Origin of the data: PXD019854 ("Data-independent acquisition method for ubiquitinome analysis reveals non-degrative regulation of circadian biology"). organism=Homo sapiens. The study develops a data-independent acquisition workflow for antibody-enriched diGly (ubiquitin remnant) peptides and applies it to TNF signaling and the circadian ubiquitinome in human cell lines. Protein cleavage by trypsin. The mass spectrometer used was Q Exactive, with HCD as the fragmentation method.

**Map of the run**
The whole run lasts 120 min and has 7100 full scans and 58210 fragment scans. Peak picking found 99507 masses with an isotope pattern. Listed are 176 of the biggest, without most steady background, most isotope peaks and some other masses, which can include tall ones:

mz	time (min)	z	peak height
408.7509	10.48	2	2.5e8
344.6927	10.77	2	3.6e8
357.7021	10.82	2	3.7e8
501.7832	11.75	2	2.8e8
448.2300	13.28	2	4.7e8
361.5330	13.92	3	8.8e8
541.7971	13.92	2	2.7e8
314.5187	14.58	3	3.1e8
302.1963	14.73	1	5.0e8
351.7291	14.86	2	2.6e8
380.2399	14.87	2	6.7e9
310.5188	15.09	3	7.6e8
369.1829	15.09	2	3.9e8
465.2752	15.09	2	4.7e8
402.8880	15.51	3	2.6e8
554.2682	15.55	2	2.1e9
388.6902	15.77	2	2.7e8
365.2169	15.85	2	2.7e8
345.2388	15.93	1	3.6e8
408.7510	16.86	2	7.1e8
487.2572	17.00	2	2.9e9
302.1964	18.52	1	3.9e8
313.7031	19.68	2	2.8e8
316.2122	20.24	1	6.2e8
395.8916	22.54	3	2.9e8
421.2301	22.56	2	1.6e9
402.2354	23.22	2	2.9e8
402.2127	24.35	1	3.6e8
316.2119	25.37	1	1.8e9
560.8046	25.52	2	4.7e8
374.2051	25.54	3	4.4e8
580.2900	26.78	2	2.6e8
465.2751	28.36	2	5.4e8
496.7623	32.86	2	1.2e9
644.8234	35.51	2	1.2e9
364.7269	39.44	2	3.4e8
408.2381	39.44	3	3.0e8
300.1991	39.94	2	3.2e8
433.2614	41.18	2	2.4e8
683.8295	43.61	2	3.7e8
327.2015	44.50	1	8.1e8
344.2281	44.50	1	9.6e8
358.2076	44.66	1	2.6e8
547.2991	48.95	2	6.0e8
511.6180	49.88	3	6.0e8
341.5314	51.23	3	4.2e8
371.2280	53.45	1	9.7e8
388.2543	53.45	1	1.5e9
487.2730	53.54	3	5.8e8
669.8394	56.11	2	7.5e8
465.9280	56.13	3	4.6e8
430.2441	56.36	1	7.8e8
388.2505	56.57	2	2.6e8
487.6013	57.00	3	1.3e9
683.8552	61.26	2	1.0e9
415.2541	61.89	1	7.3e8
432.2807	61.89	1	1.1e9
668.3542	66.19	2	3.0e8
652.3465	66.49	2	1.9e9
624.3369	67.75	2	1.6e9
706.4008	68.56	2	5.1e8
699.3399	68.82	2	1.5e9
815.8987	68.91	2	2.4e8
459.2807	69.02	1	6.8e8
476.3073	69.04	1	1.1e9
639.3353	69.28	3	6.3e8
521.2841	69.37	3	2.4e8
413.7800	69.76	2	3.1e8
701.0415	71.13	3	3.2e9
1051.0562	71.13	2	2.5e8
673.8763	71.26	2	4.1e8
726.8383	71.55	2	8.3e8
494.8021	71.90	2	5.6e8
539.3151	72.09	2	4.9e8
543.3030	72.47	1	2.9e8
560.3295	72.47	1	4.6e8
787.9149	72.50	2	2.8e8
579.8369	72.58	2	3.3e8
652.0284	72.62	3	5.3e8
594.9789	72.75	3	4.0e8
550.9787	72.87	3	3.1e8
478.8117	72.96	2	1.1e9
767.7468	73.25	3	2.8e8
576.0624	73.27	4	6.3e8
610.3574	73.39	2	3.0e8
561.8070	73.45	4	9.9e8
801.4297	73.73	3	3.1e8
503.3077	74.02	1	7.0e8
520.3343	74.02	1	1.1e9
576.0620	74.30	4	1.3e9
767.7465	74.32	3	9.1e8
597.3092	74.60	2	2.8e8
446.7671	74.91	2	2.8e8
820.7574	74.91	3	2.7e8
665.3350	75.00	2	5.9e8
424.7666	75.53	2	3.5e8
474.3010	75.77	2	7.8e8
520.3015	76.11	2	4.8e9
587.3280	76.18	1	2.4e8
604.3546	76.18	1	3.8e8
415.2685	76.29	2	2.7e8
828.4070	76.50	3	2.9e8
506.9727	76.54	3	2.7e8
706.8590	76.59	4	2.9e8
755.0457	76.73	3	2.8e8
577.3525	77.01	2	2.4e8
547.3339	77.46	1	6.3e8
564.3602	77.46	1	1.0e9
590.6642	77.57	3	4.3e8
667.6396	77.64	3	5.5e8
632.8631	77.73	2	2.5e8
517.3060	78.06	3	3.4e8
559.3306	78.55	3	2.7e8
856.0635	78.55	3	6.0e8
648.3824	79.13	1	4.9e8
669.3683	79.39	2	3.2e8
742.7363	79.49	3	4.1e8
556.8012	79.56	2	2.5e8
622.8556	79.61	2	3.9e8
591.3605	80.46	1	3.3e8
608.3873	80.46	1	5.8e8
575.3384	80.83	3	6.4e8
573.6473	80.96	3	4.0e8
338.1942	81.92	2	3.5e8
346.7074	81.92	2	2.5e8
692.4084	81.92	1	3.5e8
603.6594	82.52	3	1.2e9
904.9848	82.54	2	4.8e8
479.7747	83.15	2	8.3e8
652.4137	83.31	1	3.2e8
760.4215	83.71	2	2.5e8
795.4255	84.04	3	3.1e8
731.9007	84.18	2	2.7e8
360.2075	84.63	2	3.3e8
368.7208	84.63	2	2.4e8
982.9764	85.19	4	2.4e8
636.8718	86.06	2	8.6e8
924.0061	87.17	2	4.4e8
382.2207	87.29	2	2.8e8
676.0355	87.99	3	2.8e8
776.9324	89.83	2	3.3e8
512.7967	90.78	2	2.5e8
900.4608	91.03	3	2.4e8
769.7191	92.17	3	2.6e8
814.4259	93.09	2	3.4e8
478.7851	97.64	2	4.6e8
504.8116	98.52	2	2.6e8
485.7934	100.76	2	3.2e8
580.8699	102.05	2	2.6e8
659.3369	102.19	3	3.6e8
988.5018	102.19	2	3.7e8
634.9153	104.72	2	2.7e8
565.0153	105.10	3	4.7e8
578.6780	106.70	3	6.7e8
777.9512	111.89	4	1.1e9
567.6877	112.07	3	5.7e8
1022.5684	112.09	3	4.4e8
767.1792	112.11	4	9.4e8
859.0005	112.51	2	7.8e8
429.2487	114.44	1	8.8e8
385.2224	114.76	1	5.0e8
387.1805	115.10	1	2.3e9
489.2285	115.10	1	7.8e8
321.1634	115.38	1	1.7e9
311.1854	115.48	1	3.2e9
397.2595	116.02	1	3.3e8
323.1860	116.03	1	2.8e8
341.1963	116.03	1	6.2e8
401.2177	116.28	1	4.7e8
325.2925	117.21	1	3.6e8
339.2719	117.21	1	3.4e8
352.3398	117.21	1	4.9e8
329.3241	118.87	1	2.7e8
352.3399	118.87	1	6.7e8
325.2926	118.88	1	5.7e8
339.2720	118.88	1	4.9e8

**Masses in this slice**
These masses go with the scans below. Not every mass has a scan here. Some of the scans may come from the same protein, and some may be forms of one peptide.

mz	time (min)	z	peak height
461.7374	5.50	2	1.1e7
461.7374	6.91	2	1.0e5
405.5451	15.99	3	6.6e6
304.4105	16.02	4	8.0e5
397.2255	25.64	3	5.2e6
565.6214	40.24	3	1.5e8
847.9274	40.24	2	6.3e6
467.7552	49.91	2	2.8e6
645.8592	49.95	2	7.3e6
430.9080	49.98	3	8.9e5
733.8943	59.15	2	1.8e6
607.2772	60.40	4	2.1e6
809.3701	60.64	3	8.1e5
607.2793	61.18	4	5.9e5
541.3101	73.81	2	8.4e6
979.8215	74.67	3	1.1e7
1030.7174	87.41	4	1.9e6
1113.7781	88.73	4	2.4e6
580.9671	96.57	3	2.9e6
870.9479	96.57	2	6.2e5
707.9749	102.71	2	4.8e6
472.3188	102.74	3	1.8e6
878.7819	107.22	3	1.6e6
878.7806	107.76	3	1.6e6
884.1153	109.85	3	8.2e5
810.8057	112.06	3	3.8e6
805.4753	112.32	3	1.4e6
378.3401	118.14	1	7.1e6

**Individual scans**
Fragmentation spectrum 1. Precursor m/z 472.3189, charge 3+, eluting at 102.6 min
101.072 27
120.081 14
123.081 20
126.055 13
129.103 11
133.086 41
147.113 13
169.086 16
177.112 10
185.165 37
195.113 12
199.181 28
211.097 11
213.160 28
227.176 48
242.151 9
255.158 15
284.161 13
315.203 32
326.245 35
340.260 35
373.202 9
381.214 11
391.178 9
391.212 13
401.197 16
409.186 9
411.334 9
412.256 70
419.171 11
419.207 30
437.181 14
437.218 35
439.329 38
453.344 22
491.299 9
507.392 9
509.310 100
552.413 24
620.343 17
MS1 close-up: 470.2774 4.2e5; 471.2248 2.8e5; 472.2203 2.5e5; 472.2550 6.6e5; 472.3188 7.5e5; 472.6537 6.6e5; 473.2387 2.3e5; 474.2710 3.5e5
Putative IDs:
#1 VLLLLLLQPPPAK	0.99
Fragment annotation: imm(Q) 101.072, y1-H2O 129.103, y1 147.113, a2 185.165, int. PP 195.113, int. LL-CO 199.181, b2 213.160, int. LL 227.176, int. LQ 242.151, y5++ 255.158, y3 315.203, b3 326.245, int. LLL 340.260, a4 411.334, y4 412.256, b4 439.329, int. LLLL 453.344, y5 509.310, b5 552.413, y6-NH3 620.343

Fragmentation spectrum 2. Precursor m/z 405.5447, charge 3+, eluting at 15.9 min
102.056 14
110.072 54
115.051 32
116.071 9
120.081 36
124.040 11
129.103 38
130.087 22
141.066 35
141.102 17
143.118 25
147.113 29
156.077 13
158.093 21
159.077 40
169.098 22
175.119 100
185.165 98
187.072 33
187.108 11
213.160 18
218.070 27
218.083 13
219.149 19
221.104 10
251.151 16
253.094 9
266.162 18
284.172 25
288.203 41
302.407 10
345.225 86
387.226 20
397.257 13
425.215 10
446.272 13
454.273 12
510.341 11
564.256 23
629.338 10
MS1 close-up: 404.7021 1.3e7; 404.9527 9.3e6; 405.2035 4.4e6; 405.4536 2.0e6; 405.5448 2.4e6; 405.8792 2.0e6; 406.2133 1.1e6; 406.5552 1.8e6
Putative IDs:
#1 GEM[Oxidation]K[GG]ELLHK	0.85
Fragment annotation: imm(E) 102.056, imm(H) 110.072, y1-H2O 129.103, y1-NH3 130.087, y1 147.113, a2 159.077, b2 187.072, y2-H2O 266.162, y2 284.172, y3 397.257, y4 510.341

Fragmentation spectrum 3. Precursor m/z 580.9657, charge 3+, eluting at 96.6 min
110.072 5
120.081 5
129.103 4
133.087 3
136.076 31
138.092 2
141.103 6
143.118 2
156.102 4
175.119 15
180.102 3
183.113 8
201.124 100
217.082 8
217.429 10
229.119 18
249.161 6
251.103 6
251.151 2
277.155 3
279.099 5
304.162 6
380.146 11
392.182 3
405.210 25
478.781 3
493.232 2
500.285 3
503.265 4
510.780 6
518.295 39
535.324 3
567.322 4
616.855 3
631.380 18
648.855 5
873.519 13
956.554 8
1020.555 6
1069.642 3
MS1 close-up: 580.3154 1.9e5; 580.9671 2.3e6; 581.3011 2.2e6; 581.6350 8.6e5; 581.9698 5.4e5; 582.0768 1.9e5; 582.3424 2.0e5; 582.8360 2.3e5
Putative IDs:
#1 DLTDYLM[Oxidation]K[GG]ILTER	0.99
Fragment annotation: imm(Y) 136.076, y1 175.119, a2 201.124, int. TD 217.082, b2 229.119, int. YL-CO 249.161, int. DY-CO 251.103, int. YL 277.155, int. DY 279.099, y2 304.162, int. TDY 380.146, int. DYL 392.182, y3 405.210, y7-CH4SO++ 478.781, int. LTDY 493.232, y4-H2O 500.285, int. LM[Oxidation]K[GG] 503.265, y7++ 510.780, y4 518.295, y8-CH4SO++ 535.324, y8++ 567.322, y9-CH4SO++ 616.855, y5 631.380, y9++ 648.855, y6 873.519, y7-CH4SO 956.554, y7 1020.555, y8-CH4SO 1069.642

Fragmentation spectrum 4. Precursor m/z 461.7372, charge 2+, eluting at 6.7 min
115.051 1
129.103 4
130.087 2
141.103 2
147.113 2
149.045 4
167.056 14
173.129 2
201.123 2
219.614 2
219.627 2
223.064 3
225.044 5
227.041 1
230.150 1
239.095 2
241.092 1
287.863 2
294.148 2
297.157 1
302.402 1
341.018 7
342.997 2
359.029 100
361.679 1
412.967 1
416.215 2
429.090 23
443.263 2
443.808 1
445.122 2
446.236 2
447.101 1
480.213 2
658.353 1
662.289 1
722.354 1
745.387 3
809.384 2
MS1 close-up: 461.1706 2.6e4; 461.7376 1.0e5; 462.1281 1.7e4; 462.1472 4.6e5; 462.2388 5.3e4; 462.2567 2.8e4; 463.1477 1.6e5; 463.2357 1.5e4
Putative IDs:
#1 LSK[GG]GEM[Oxidation]K	0.90
Fragment annotation: y1-H2O 129.103, y1-NH3 130.087, y1 147.113, a2 173.129, b2 201.123, y2-CH4SO 230.150, y2 294.148, y5++ 361.679, y4-CH4SO 416.215, b3 443.263, y4 480.213, y5-CH4SO 658.353, y5 722.354, y6-CH4SO 745.387, y6 809.384

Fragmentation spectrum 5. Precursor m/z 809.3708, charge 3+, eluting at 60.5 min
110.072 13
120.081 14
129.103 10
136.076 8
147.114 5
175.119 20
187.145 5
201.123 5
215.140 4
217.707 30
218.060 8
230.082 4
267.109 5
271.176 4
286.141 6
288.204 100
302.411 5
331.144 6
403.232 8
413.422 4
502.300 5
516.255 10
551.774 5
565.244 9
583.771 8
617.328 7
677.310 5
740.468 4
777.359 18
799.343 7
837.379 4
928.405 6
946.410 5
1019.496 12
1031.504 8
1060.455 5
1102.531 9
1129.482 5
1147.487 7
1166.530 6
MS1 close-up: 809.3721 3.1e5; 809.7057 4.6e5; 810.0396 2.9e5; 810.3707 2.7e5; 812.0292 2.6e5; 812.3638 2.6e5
Putative IDs:
#1 C[Carbamidomethyl]GIHETTFNSIM[Oxidation]K[GG]C[Carbamidomethyl]DVDIR	0.99
Fragment annotation: imm(H) 110.072, imm(F) 120.081, y1 175.119, int. SI 201.123, b2 218.060, int. HE 267.109, y2-NH3 271.176, y2 288.204, b3 331.144, y3 403.232, y4 502.300, y8-CH4SO++ 551.774, b10-H2O++ 565.244, y8++ 583.771, y5 617.328, y6 777.359, b7 799.343, b8-H2O 928.405, b8 946.410, y7 1019.496, b9 1060.455, y8-CH4SO 1102.531, b10-H2O 1129.482, b10 1147.487, y8 1166.530

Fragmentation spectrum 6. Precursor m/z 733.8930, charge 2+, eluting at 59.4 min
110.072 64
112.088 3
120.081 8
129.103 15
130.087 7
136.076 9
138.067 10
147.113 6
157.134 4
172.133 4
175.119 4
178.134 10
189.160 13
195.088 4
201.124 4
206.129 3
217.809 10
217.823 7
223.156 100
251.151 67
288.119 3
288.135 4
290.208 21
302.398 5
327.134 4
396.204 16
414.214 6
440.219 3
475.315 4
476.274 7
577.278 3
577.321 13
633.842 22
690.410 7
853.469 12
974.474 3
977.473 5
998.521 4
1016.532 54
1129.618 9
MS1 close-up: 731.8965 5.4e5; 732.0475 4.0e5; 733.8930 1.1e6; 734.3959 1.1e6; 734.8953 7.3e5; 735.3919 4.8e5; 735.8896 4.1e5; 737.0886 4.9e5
Putative IDs: none found

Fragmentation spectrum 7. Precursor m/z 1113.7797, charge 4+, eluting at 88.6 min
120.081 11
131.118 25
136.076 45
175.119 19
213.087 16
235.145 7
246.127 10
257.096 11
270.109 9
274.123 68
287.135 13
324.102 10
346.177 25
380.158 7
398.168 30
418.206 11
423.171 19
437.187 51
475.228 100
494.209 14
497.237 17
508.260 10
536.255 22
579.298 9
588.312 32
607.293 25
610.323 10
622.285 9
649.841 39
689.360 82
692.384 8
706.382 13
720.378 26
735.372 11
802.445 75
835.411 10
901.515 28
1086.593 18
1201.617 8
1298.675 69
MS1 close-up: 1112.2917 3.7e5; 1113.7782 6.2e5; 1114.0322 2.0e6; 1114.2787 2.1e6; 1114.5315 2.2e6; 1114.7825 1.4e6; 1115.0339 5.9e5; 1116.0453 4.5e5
Putative IDs:
#1 LC[Carbamidomethyl]YVALDFEQEM[Oxidation]ATAASSSSLEK[GG]SYELPDGQVITIGNER	0.90
Fragment annotation: imm(F) 120.081, imm(Y) 136.076, y1 175.119, int. PD 213.087, a2 246.127, int. PDG 270.109, b2 274.123, y2-NH3 287.135, int. C[Carbamidomethyl]Y 324.102, int. PDGQ 398.168, y3 418.206, int. C[Carbamidomethyl]YV 423.171, b3 437.187, y4 475.228, int. C[Carbamidomethyl]YVA 494.209, int. PDGQV 497.237, a4 508.260, b4 536.255, a5 579.298, y5 588.312, b5 607.293, int. PDGQVI 610.323, int. EK[GG]SY 622.285, y12++ 649.841, y6 689.360, a6 692.384, y13++ 706.382, b6 720.378, y7 802.445, b7 835.411, y8 901.515, y10 1086.593, y11 1201.617, y12 1298.675

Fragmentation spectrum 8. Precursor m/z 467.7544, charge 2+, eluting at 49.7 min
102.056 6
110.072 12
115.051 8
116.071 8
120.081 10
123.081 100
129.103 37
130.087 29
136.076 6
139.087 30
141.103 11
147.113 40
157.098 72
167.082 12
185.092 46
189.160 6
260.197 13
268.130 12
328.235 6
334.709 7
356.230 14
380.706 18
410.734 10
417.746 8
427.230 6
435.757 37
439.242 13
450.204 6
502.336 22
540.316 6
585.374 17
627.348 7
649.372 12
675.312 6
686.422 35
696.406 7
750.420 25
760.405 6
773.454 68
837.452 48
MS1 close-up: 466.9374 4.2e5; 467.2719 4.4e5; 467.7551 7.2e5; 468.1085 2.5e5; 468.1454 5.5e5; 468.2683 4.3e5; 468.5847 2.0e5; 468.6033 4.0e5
Putative IDs:
#1 PSTM[Oxidation]K[GG]IK	0.75
#2 PSTM[Oxidation]K[GG]LK	0.25
The I/L forms fit the peaks equally well.
Fragment annotation for the first candidate: y1-H2O 129.103, y1-NH3 130.087, y1 147.113, a2 157.098, b2-H2O 167.082, b2 185.092, y2 260.197, b3-H2O 268.130, int. K[GG]I-CO 328.235, int. K[GG]I 356.230, p-CH4SO++ 435.757, y3 502.336, y4-CH4SO 585.374, y4 649.372, b5 675.312, y5-CH4SO 686.422, y5 750.420, y6-CH4SO 773.454, y6 837.452

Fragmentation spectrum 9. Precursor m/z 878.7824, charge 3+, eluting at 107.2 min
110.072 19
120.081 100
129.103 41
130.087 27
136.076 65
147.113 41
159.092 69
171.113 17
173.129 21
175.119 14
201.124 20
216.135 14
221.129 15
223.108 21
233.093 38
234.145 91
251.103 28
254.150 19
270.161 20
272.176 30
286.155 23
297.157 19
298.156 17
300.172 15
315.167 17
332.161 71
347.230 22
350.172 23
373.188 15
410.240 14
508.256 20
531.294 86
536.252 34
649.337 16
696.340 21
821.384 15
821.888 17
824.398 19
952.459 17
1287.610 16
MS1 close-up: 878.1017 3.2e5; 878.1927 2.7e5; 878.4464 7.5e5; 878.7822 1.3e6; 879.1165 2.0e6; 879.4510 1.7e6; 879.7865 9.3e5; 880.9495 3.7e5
Putative IDs:
#1 YSVWIGGSILASLSTFQQM[Oxidation]W[Oxidation]ISK	0.90
Fragment annotation: imm(F) 120.081, y1-H2O 129.103, y1-NH3 130.087, imm(Y) 136.076, y1 147.113, imm(W) 159.092, int. IG 171.113, int. SI-CO 173.129, int. SI 201.124, y2-H2O 216.135, a2 223.108, b2-H2O 233.093, y2 234.145, b2 251.103, int. WI-CO 272.176, int. VW 286.155, int. WI 300.172, int. IGGS 315.167, b3-H2O 332.161, y3 347.230, b3 350.172, int. SVW 373.188, a4 508.256, y4-H2O 531.294, b4 536.252, b5 649.337, y5 696.340, y6 824.398, y7 952.459, y10 1287.610

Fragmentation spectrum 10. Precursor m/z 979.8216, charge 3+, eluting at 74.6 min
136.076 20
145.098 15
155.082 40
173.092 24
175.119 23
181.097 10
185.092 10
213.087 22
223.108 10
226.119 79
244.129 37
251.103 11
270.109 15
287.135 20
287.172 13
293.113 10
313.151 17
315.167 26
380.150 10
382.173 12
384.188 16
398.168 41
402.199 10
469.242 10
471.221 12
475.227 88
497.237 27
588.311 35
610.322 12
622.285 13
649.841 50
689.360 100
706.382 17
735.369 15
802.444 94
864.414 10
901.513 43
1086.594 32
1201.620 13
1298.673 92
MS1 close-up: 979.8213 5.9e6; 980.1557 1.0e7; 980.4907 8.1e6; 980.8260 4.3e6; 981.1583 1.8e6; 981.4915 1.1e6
Compared with scan 7, this peptide measures about 1514.65 Da lighter. Shared peaks include scan 7's y6, y7, y8, y10, y11, y12, y12++ and y13++.
Putative IDs:
#1 ATAASSSSLEK[GG]SYELPDGQVITIGNER	0.99
Fragment annotation: imm(Y) 136.076, a2 145.098, b2-H2O 155.082, b2 173.092, y1 175.119, int. PD-CO 185.092, int. PD 213.087, int. SY-CO 223.108, b3-H2O 226.119, b3 244.129, int. SY 251.103, int. PDG 270.109, y2-NH3 287.135, a4 287.172, int. YE 293.113, b4 315.167, b5-H2O 384.188, int. PDGQ 398.168, b5 402.199, b6-H2O 471.221, y4 475.227, int. PDGQV 497.237, y5 588.311, int. PDGQVI 610.322, int. EK[GG]SY 622.285, y12++ 649.841, y6 689.360, y13++ 706.382, y7 802.444, y8 901.513, y10 1086.594, y11 1201.620, y12 1298.673

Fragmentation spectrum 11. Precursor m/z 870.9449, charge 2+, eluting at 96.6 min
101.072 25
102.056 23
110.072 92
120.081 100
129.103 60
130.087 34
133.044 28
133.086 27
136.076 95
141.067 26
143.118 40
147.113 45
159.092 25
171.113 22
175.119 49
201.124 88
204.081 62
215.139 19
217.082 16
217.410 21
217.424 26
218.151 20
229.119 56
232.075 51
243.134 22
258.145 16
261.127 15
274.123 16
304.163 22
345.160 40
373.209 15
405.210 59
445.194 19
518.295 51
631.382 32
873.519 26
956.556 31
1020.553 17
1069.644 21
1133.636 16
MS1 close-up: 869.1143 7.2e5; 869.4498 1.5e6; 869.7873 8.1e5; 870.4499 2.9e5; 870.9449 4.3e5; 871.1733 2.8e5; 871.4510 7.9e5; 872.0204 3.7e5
Same neutral mass as scan 3, in a different charge state and at about the same time. Shared peaks include scan 3's b2, y1, y2, y3, y4, y5, y6 and y7.
Putative IDs:
#1 DLTDYLM[Oxidation]K[GG]ILTER	0.99
Fragment annotation: imm(E) 102.056, imm(Y) 136.076, y1 175.119, a2 201.124, b2 229.119, y2 304.163, y3 405.210, b4 445.194, y4 518.295, y5 631.382, y6 873.519, y7-CH4SO 956.556, y7 1020.553, y8-CH4SO 1069.644, y8 1133.636

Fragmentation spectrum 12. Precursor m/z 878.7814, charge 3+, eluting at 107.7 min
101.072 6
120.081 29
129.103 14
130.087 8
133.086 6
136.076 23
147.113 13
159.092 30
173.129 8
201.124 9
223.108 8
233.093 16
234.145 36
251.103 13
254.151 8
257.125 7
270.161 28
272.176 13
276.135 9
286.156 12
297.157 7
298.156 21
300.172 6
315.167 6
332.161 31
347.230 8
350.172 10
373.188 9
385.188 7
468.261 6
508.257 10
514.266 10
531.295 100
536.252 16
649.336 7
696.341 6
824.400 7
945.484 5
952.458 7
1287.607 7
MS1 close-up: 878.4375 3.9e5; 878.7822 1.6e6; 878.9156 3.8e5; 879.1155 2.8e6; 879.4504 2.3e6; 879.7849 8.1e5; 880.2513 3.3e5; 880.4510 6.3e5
Same precursor as scan 9. Recurring here: that scan's b5, y1, y2, y3, y5, y6, y7 and y10.
Putative IDs:
#1 YSVWIGGSILASLSTFQQM[Oxidation]W[Oxidation]ISK	0.90
Fragment annotation: imm(Q) 101.072, imm(F) 120.081, y1-H2O 129.103, y1-NH3 130.087, imm(Y) 136.076, y1 147.113, imm(W) 159.092, int. SI-CO 173.129, int. SI 201.124, a2 223.108, b2-H2O 233.093, y2 234.145, b2 251.103, int. QQ 257.125, int. WI-CO 272.176, int. FQ 276.135, int. VW 286.156, int. WI 300.172, int. IGGS 315.167, b3-H2O 332.161, y3 347.230, b3 350.172, int. SVW 373.188, a4 508.257, y4-H2O 531.295, b4 536.252, b5 649.336, y5 696.341, y6 824.400, b9-H2O 945.484, y7 952.458, y10 1287.607

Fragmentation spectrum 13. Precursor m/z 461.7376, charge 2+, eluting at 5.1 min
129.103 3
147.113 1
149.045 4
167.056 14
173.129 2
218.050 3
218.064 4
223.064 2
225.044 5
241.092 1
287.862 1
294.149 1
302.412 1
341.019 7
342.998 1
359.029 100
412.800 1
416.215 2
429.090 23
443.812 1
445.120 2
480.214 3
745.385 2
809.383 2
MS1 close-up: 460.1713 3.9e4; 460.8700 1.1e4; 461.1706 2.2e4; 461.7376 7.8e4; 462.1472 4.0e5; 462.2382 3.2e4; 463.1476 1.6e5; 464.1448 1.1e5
The same precursor as scan 4, but 2 min earlier. Recurring here: that scan's y1, y2, y4 and y6.
Putative IDs:
#1 LSK[GG]GEM[Oxidation]K	0.90
Fragment annotation: y1-H2O 129.103, y1 147.113, a2 173.129, y2 294.149, y4-CH4SO 416.215, y4 480.214, y6-CH4SO 745.385, y6 809.383

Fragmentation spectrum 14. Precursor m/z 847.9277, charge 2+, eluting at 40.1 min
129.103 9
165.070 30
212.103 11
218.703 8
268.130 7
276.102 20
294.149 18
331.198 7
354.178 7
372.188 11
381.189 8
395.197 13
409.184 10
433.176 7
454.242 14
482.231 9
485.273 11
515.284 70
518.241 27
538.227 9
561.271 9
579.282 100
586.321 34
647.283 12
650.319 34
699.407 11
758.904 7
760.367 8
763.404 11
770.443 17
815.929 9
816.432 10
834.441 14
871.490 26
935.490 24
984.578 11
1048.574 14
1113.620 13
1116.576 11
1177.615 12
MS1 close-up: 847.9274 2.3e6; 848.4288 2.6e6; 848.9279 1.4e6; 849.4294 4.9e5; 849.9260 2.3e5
Putative IDs:
#1 M[Oxidation]QK[GG]EITALAPSTM[Oxidation]K	0.99
Fragment annotation: y1-H2O 129.103, b2-CH4SO 212.103, b2 276.102, y2 294.149, y3-CH4SO 331.198, int. K[GG]E-H2O 354.178, int. K[GG]E 372.188, y3 395.197, int. PSTM[Oxidation] 433.176, b3-CH4SO 454.242, y4 482.231, int. K[GG]EI 485.273, y5-CH4SO 515.284, b3 518.241, y5-H2O 561.271, y5 579.282, y6-CH4SO 586.321, b4 647.283, y6 650.319, y7-CH4SO 699.407, b5 760.367, y7 763.404, y8-CH4SO 770.443, p-CH4SO++ 815.929, y8-H2O 816.432, y8 834.441, y9-CH4SO 871.490, y9 935.490, y10-CH4SO 984.578, y10 1048.574, y11-CH4SO 1113.620, b9 1116.576, y11 1177.615

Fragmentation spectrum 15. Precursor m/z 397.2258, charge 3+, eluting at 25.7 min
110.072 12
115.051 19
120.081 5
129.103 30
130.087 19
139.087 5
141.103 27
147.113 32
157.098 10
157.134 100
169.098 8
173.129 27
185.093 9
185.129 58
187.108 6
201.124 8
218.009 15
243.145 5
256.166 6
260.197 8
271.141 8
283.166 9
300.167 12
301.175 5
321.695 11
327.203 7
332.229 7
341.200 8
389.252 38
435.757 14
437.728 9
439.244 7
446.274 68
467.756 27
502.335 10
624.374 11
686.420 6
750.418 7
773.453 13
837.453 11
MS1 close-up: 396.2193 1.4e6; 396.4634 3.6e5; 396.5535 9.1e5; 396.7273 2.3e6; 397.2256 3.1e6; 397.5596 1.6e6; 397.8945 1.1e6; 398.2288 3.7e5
Putative IDs:
#1 ALAPSTM[Oxidation]K[GG]IK	0.99
Fragment annotation: y1-H2O 129.103, y1-NH3 130.087, y1 147.113, a2 157.134, b2 185.129, b3 256.166, y2 260.197, y7-CH4SO++ 435.757, y7++ 467.756, y3 502.335, y5-CH4SO 686.420, y5 750.418, y6-CH4SO 773.453, y6 837.453

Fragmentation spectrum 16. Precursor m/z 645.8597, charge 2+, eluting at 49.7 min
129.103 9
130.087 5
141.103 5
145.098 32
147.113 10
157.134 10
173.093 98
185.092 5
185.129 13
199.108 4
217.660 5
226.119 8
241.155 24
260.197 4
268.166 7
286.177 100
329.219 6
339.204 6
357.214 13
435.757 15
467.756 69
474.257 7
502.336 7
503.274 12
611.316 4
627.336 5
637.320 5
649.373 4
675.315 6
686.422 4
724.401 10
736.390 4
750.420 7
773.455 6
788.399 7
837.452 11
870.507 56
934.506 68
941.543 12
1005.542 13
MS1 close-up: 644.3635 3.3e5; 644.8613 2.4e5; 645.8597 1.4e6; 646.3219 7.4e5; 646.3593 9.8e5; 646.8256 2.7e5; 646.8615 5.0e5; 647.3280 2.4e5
Relative to scan 15, the neutral mass is about 101.05 Da heavier. Recurring here: that scan's y1, y2, y3, y5, y6 and y7++. Moved by the same mass: that scan's b2 to 286.177 (b3 here), b3 to 357.214 (b4 here).
Putative IDs:
#1 TALAPSTM[Oxidation]K[GG]IK	0.99
Fragment annotation: y1-H2O 129.103, y1-NH3 130.087, a2 145.098, y1 147.113, int. AL-CO 157.134, b2 173.093, int. PS 185.092, int. AL 185.129, y2 260.197, b3-H2O 268.166, b3 286.177, a4 329.219, b4-H2O 339.204, b4 357.214, y7-CH4SO++ 435.757, y7++ 467.756, y3 502.336, y8++ 503.274, y4 649.373, int. PSTM[Oxidation]K[GG] 675.315, y5-CH4SO 686.422, y5 750.420, y6-CH4SO 773.455, int. PSTM[Oxidation]K[GG]I 788.399, y6 837.452, y7-CH4SO 870.507, y7 934.506, y8-CH4SO 941.543, y8 1005.542

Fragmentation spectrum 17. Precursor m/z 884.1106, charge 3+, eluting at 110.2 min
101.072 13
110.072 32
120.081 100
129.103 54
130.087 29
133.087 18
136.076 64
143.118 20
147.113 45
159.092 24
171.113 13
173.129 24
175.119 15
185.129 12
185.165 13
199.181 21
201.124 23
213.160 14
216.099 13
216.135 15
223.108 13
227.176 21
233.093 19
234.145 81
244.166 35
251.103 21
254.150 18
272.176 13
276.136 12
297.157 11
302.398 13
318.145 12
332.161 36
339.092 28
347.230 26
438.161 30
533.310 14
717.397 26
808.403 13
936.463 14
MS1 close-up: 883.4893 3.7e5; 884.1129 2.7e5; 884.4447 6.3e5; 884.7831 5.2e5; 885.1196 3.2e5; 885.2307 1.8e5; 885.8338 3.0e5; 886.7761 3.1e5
Putative IDs:
#1 YSVW[Dioxidation]IGGSILASLSTFQQM[Oxidation]WISK	0.30
Fragment annotation: imm(Q) 101.072, imm(F) 120.081, y1-H2O 129.103, y1-NH3 130.087, imm(Y) 136.076, int. IG-CO 143.118, y1 147.113, imm(W) 159.092, int. IG 171.113, int. SI-CO 173.129, int. LA 185.129, int. IL-CO 199.181, int. SI 201.124, y2-H2O 216.135, a2 223.108, int. IL 227.176, b2-H2O 233.093, y2 234.145, b2 251.103, int. FQ 276.136, int. VW[Dioxidation] 318.145, b3-H2O 332.161, y3 347.230, y4 533.310, y6 808.403, y7 936.463

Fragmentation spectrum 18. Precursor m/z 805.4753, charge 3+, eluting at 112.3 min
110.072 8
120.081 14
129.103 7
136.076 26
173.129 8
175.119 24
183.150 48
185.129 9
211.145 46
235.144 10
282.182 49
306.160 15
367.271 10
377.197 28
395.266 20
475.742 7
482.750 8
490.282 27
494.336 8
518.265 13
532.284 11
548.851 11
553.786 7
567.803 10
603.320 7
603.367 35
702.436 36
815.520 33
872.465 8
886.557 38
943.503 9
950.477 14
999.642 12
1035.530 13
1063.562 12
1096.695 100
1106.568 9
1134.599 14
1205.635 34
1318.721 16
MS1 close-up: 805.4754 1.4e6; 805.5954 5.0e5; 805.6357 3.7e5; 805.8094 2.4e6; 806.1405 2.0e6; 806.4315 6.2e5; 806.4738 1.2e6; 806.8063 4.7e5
Putative IDs:
#1 VYPHPQDLLAALPLALVLLAMR	0.99
Fragment annotation: imm(H) 110.072, imm(Y) 136.076, y1 175.119, int. LP-CO 183.150, int. LA 185.129, int. LP 211.145, a2 235.144, int. ALP 282.182, y2 306.160, y3 377.197, int. ALPL 395.266, b8++ 475.742, y4 490.282, int. PLALV 494.336, b9++ 532.284, y10++ 548.851, b10++ 567.803, b11++ 603.320, y5 603.367, y6 702.436, y7 815.520, y8 886.557, b8 950.477, y9 999.642, b9 1063.562, y10 1096.695, b10 1134.599, b11 1205.635, b12 1318.721

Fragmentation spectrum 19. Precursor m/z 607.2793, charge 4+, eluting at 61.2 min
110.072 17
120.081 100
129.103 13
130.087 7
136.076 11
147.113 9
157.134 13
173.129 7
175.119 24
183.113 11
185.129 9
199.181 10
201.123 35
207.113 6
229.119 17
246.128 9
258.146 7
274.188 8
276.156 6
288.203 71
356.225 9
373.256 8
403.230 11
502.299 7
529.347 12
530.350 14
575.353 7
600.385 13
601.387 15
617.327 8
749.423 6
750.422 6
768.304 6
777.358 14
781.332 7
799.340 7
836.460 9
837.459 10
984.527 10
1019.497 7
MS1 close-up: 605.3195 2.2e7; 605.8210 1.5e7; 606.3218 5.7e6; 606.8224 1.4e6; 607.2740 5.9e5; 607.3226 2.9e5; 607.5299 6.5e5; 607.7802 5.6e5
The same neutral mass as scan 5, at another charge. The peaks in common include scan 5's b7, y1, y2, y3, y4, y5, y6 and y7.
Putative IDs:
#1 C[Carbamidomethyl]GIHETTFNSIM[Oxidation]K[GG]C[Carbamidomethyl]DVDIR	0.90
Fragment annotation: imm(H) 110.072, imm(F) 120.081, int. SI-CO 173.129, y1 175.119, int. SI-H2O 183.113, int. SI 201.123, int. DI 229.119, y2 288.203, y3 403.230, y4 502.299, y5 617.327, y6 777.358, b7-H2O 781.332, b7 799.340, y7 1019.497

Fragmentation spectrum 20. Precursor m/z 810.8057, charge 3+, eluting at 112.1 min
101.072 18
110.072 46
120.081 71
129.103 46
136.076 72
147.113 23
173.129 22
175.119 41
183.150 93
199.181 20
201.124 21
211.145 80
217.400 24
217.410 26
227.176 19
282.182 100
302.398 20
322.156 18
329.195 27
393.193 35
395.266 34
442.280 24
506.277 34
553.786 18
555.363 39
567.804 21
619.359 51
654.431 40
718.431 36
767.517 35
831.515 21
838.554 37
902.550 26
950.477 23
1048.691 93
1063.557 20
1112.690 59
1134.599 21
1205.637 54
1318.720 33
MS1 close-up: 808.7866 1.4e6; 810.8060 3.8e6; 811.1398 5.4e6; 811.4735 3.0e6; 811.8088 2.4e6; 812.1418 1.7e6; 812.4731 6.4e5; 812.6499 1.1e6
Compared with scan 18, this peptide measures about 15.99 Da heavier. The peaks in common include that scan's b8, b9, b10, b10++, b11, b12 and y1. Moved by the same mass: scan 18's y2 to 322.156, y3 to 393.193, y4 to 506.277, y5 to 619.359, y6 to 718.431.
Putative IDs:
#1 VYPHPQDLLAALPLALVLLAM[Oxidation]R	0.99
Fragment annotation: imm(Q) 101.072, imm(H) 110.072, imm(Y) 136.076, y1 175.119, int. ALP 282.182, y2 322.156, y3-CH4SO 329.195, y3 393.193, int. ALPL 395.266, y4-CH4SO 442.280, y4 506.277, y5-CH4SO 555.363, b10++ 567.804, y5 619.359, y6-CH4SO 654.431, y6 718.431, y7-CH4SO 767.517, y7 831.515, y8-CH4SO 838.554, y8 902.550, b8 950.477, y10-CH4SO 1048.691, b9 1063.557, y10 1112.690, b10 1134.599, b11 1205.637, b12 1318.720

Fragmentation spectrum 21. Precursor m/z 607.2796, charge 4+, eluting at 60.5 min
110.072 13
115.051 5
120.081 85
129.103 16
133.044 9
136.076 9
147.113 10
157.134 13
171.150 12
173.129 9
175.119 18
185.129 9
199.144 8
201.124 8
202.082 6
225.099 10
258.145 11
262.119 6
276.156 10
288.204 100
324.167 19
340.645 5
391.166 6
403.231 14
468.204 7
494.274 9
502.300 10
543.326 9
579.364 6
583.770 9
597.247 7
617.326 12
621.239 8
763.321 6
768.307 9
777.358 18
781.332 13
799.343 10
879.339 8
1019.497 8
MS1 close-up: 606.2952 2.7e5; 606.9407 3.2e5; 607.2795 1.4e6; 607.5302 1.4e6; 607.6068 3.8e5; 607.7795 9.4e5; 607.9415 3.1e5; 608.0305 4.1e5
The same precursor as scan 19. Recurring here: that scan's b7, y1, y2, y3, y4, y5, y6 and y7.
Putative IDs:
#1 C[Carbamidomethyl]GIHETTFNSIM[Oxidation]K[GG]C[Carbamidomethyl]DVDIR	0.99
Fragment annotation: imm(H) 110.072, imm(F) 120.081, a1 133.044, int. SI-CO 173.129, y1 175.119, int. SI 201.124, int. NS 202.082, int. FN 262.119, y2 288.204, b6-H2O++ 340.645, b7-H2O++ 391.166, y3 403.231, b4 468.204, y4 502.300, y8++ 583.770, b5 597.247, y5 617.326, y6 777.358, b7-H2O 781.332, b7 799.343, y7 1019.497

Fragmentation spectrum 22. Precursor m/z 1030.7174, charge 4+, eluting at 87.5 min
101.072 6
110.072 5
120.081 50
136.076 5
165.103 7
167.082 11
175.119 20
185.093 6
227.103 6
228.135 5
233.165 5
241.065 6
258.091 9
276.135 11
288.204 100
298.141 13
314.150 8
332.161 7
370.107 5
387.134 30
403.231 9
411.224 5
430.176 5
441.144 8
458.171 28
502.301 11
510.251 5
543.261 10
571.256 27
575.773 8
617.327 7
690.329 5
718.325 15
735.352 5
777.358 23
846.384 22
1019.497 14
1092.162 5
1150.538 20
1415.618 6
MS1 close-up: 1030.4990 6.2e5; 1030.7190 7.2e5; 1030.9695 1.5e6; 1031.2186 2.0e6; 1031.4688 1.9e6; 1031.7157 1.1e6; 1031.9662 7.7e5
Relative to scan 5, this peptide measures about 1693.75 Da heavier. Recurring here: that scan's y1, y2, y3, y4, y5, y6 and y7.
Putative IDs:
#1 C[Carbamidomethyl]PEALFQPSFLGM[Oxidation]ESC[Carbamidomethyl]GIHETTFNSIMK[GG]C[Carbamidomethyl]DVDIR	0.90
Fragment annotation: imm(Q) 101.072, imm(H) 110.072, imm(F) 120.081, int. PS-H2O 167.082, y1 175.119, int. PS 185.093, int. PE 227.103, b2 258.091, int. FQ 276.135, y2 288.204, int. PEA 298.141, int. PSF-H2O 314.150, int. PSF 332.161, b3 387.134, y3 403.231, int. PEAL 411.224, a4 430.176, b4 458.171, y4 502.301, y7++ 510.251, a5 543.261, b5 571.256, y8++ 575.773, y5 617.327, a6 690.329, b6 718.325, y6 777.358, b7 846.384, y7 1019.497, y27+++ 1092.162, y8 1150.538, y23++ 1415.618

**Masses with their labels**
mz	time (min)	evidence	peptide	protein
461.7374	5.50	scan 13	LSK[GG]GEM[Oxidation]K	S100A2
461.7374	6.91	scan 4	LSK[GG]GEM[Oxidation]K	S100A2
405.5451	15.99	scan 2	GEM[Oxidation]K[GG]ELLHK	S100A2
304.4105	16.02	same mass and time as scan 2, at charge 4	GEM[Oxidation]K[GG]ELLHK	S100A2
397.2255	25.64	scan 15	ALAPSTM[Oxidation]K[GG]IK	ACTG1 (or a close relative)
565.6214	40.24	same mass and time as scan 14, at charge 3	M[Oxidation]QK[GG]EITALAPSTM[Oxidation]K	ACTG1 (or a close relative)
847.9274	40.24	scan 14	M[Oxidation]QK[GG]EITALAPSTM[Oxidation]K	ACTG1 (or a close relative)
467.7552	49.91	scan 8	PSTM[Oxidation]K[GG]IK (I or L uncertain)	ACTG1 (or a close relative)
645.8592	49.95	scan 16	TALAPSTM[Oxidation]K[GG]IK	ACTG1 (or a close relative)
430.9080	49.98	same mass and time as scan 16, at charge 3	TALAPSTM[Oxidation]K[GG]IK	ACTG1 (or a close relative)
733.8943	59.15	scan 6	not assigned	-
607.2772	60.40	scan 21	C[Carbamidomethyl]GIHETTFNSIM[Oxidation]K[GG]C[Carbamidomethyl]DVDIR	ACTG1 (or a close relative)
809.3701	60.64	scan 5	C[Carbamidomethyl]GIHETTFNSIM[Oxidation]K[GG]C[Carbamidomethyl]DVDIR	ACTG1 (or a close relative)
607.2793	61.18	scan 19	C[Carbamidomethyl]GIHETTFNSIM[Oxidation]K[GG]C[Carbamidomethyl]DVDIR	ACTG1 (or a close relative)
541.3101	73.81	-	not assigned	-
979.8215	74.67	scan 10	ATAASSSSLEK[GG]SYELPDGQVITIGNER	ACTG1 (or a close relative)
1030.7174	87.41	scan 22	C[Carbamidomethyl]PEALFQPSFLGM[Oxidation]ESC[Carbamidomethyl]GIHETTFNSIMK[GG]C[Carbamidomethyl]DVDIR	ACTG1 (or a close relative)
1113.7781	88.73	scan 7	LC[Carbamidomethyl]YVALDFEQEM[Oxidation]ATAASSSSLEK[GG]SYELPDGQVITIGNER	ACTG1 (or a close relative)
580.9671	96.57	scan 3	DLTDYLM[Oxidation]K[GG]ILTER	ACTG1 (or a close relative)
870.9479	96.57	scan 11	DLTDYLM[Oxidation]K[GG]ILTER	ACTG1 (or a close relative)
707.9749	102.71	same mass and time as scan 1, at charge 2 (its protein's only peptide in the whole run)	VLLLLLLQPPPAK	F8A1 (rests on one peptide)
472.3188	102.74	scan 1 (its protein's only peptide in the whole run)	VLLLLLLQPPPAK	F8A1 (rests on one peptide)
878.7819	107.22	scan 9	YSVWIGGSILASLSTFQQM[Oxidation]W[Oxidation]ISK	ACTG1 (or a close relative)
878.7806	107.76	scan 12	YSVWIGGSILASLSTFQQM[Oxidation]W[Oxidation]ISK	ACTG1 (or a close relative)
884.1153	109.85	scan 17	YSVW[Dioxidation]IGGSILASLSTFQQM[Oxidation]WISK (only a guess)	ACTG1 (or a close relative), if the peptide is right
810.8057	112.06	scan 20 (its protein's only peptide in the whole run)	VYPHPQDLLAALPLALVLLAM[Oxidation]R	CERS4 (rests on one peptide)
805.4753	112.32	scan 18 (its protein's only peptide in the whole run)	VYPHPQDLLAALPLALVLLAMR	CERS4 (rests on one peptide)
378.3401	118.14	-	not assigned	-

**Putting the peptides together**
- Scans 2, 4 and 13: 2 peptides of Protein S100-A2 (S100A2, P29034). These scans cover residues 30-41 of its 98 residues.
- Scans 3, 5, 7, 8, 9, 10, 11, 12, 14, 15, 16, 19, 21 and 22: 10 peptides of Actin, cytoplasmic 2 (ACTG1, P63261). These scans cover residues 184-196, 216-254, 257-290, 313-328 and 337-359 of its 375 residues. Each could also come from a close relative. Scan 17 may belong here too.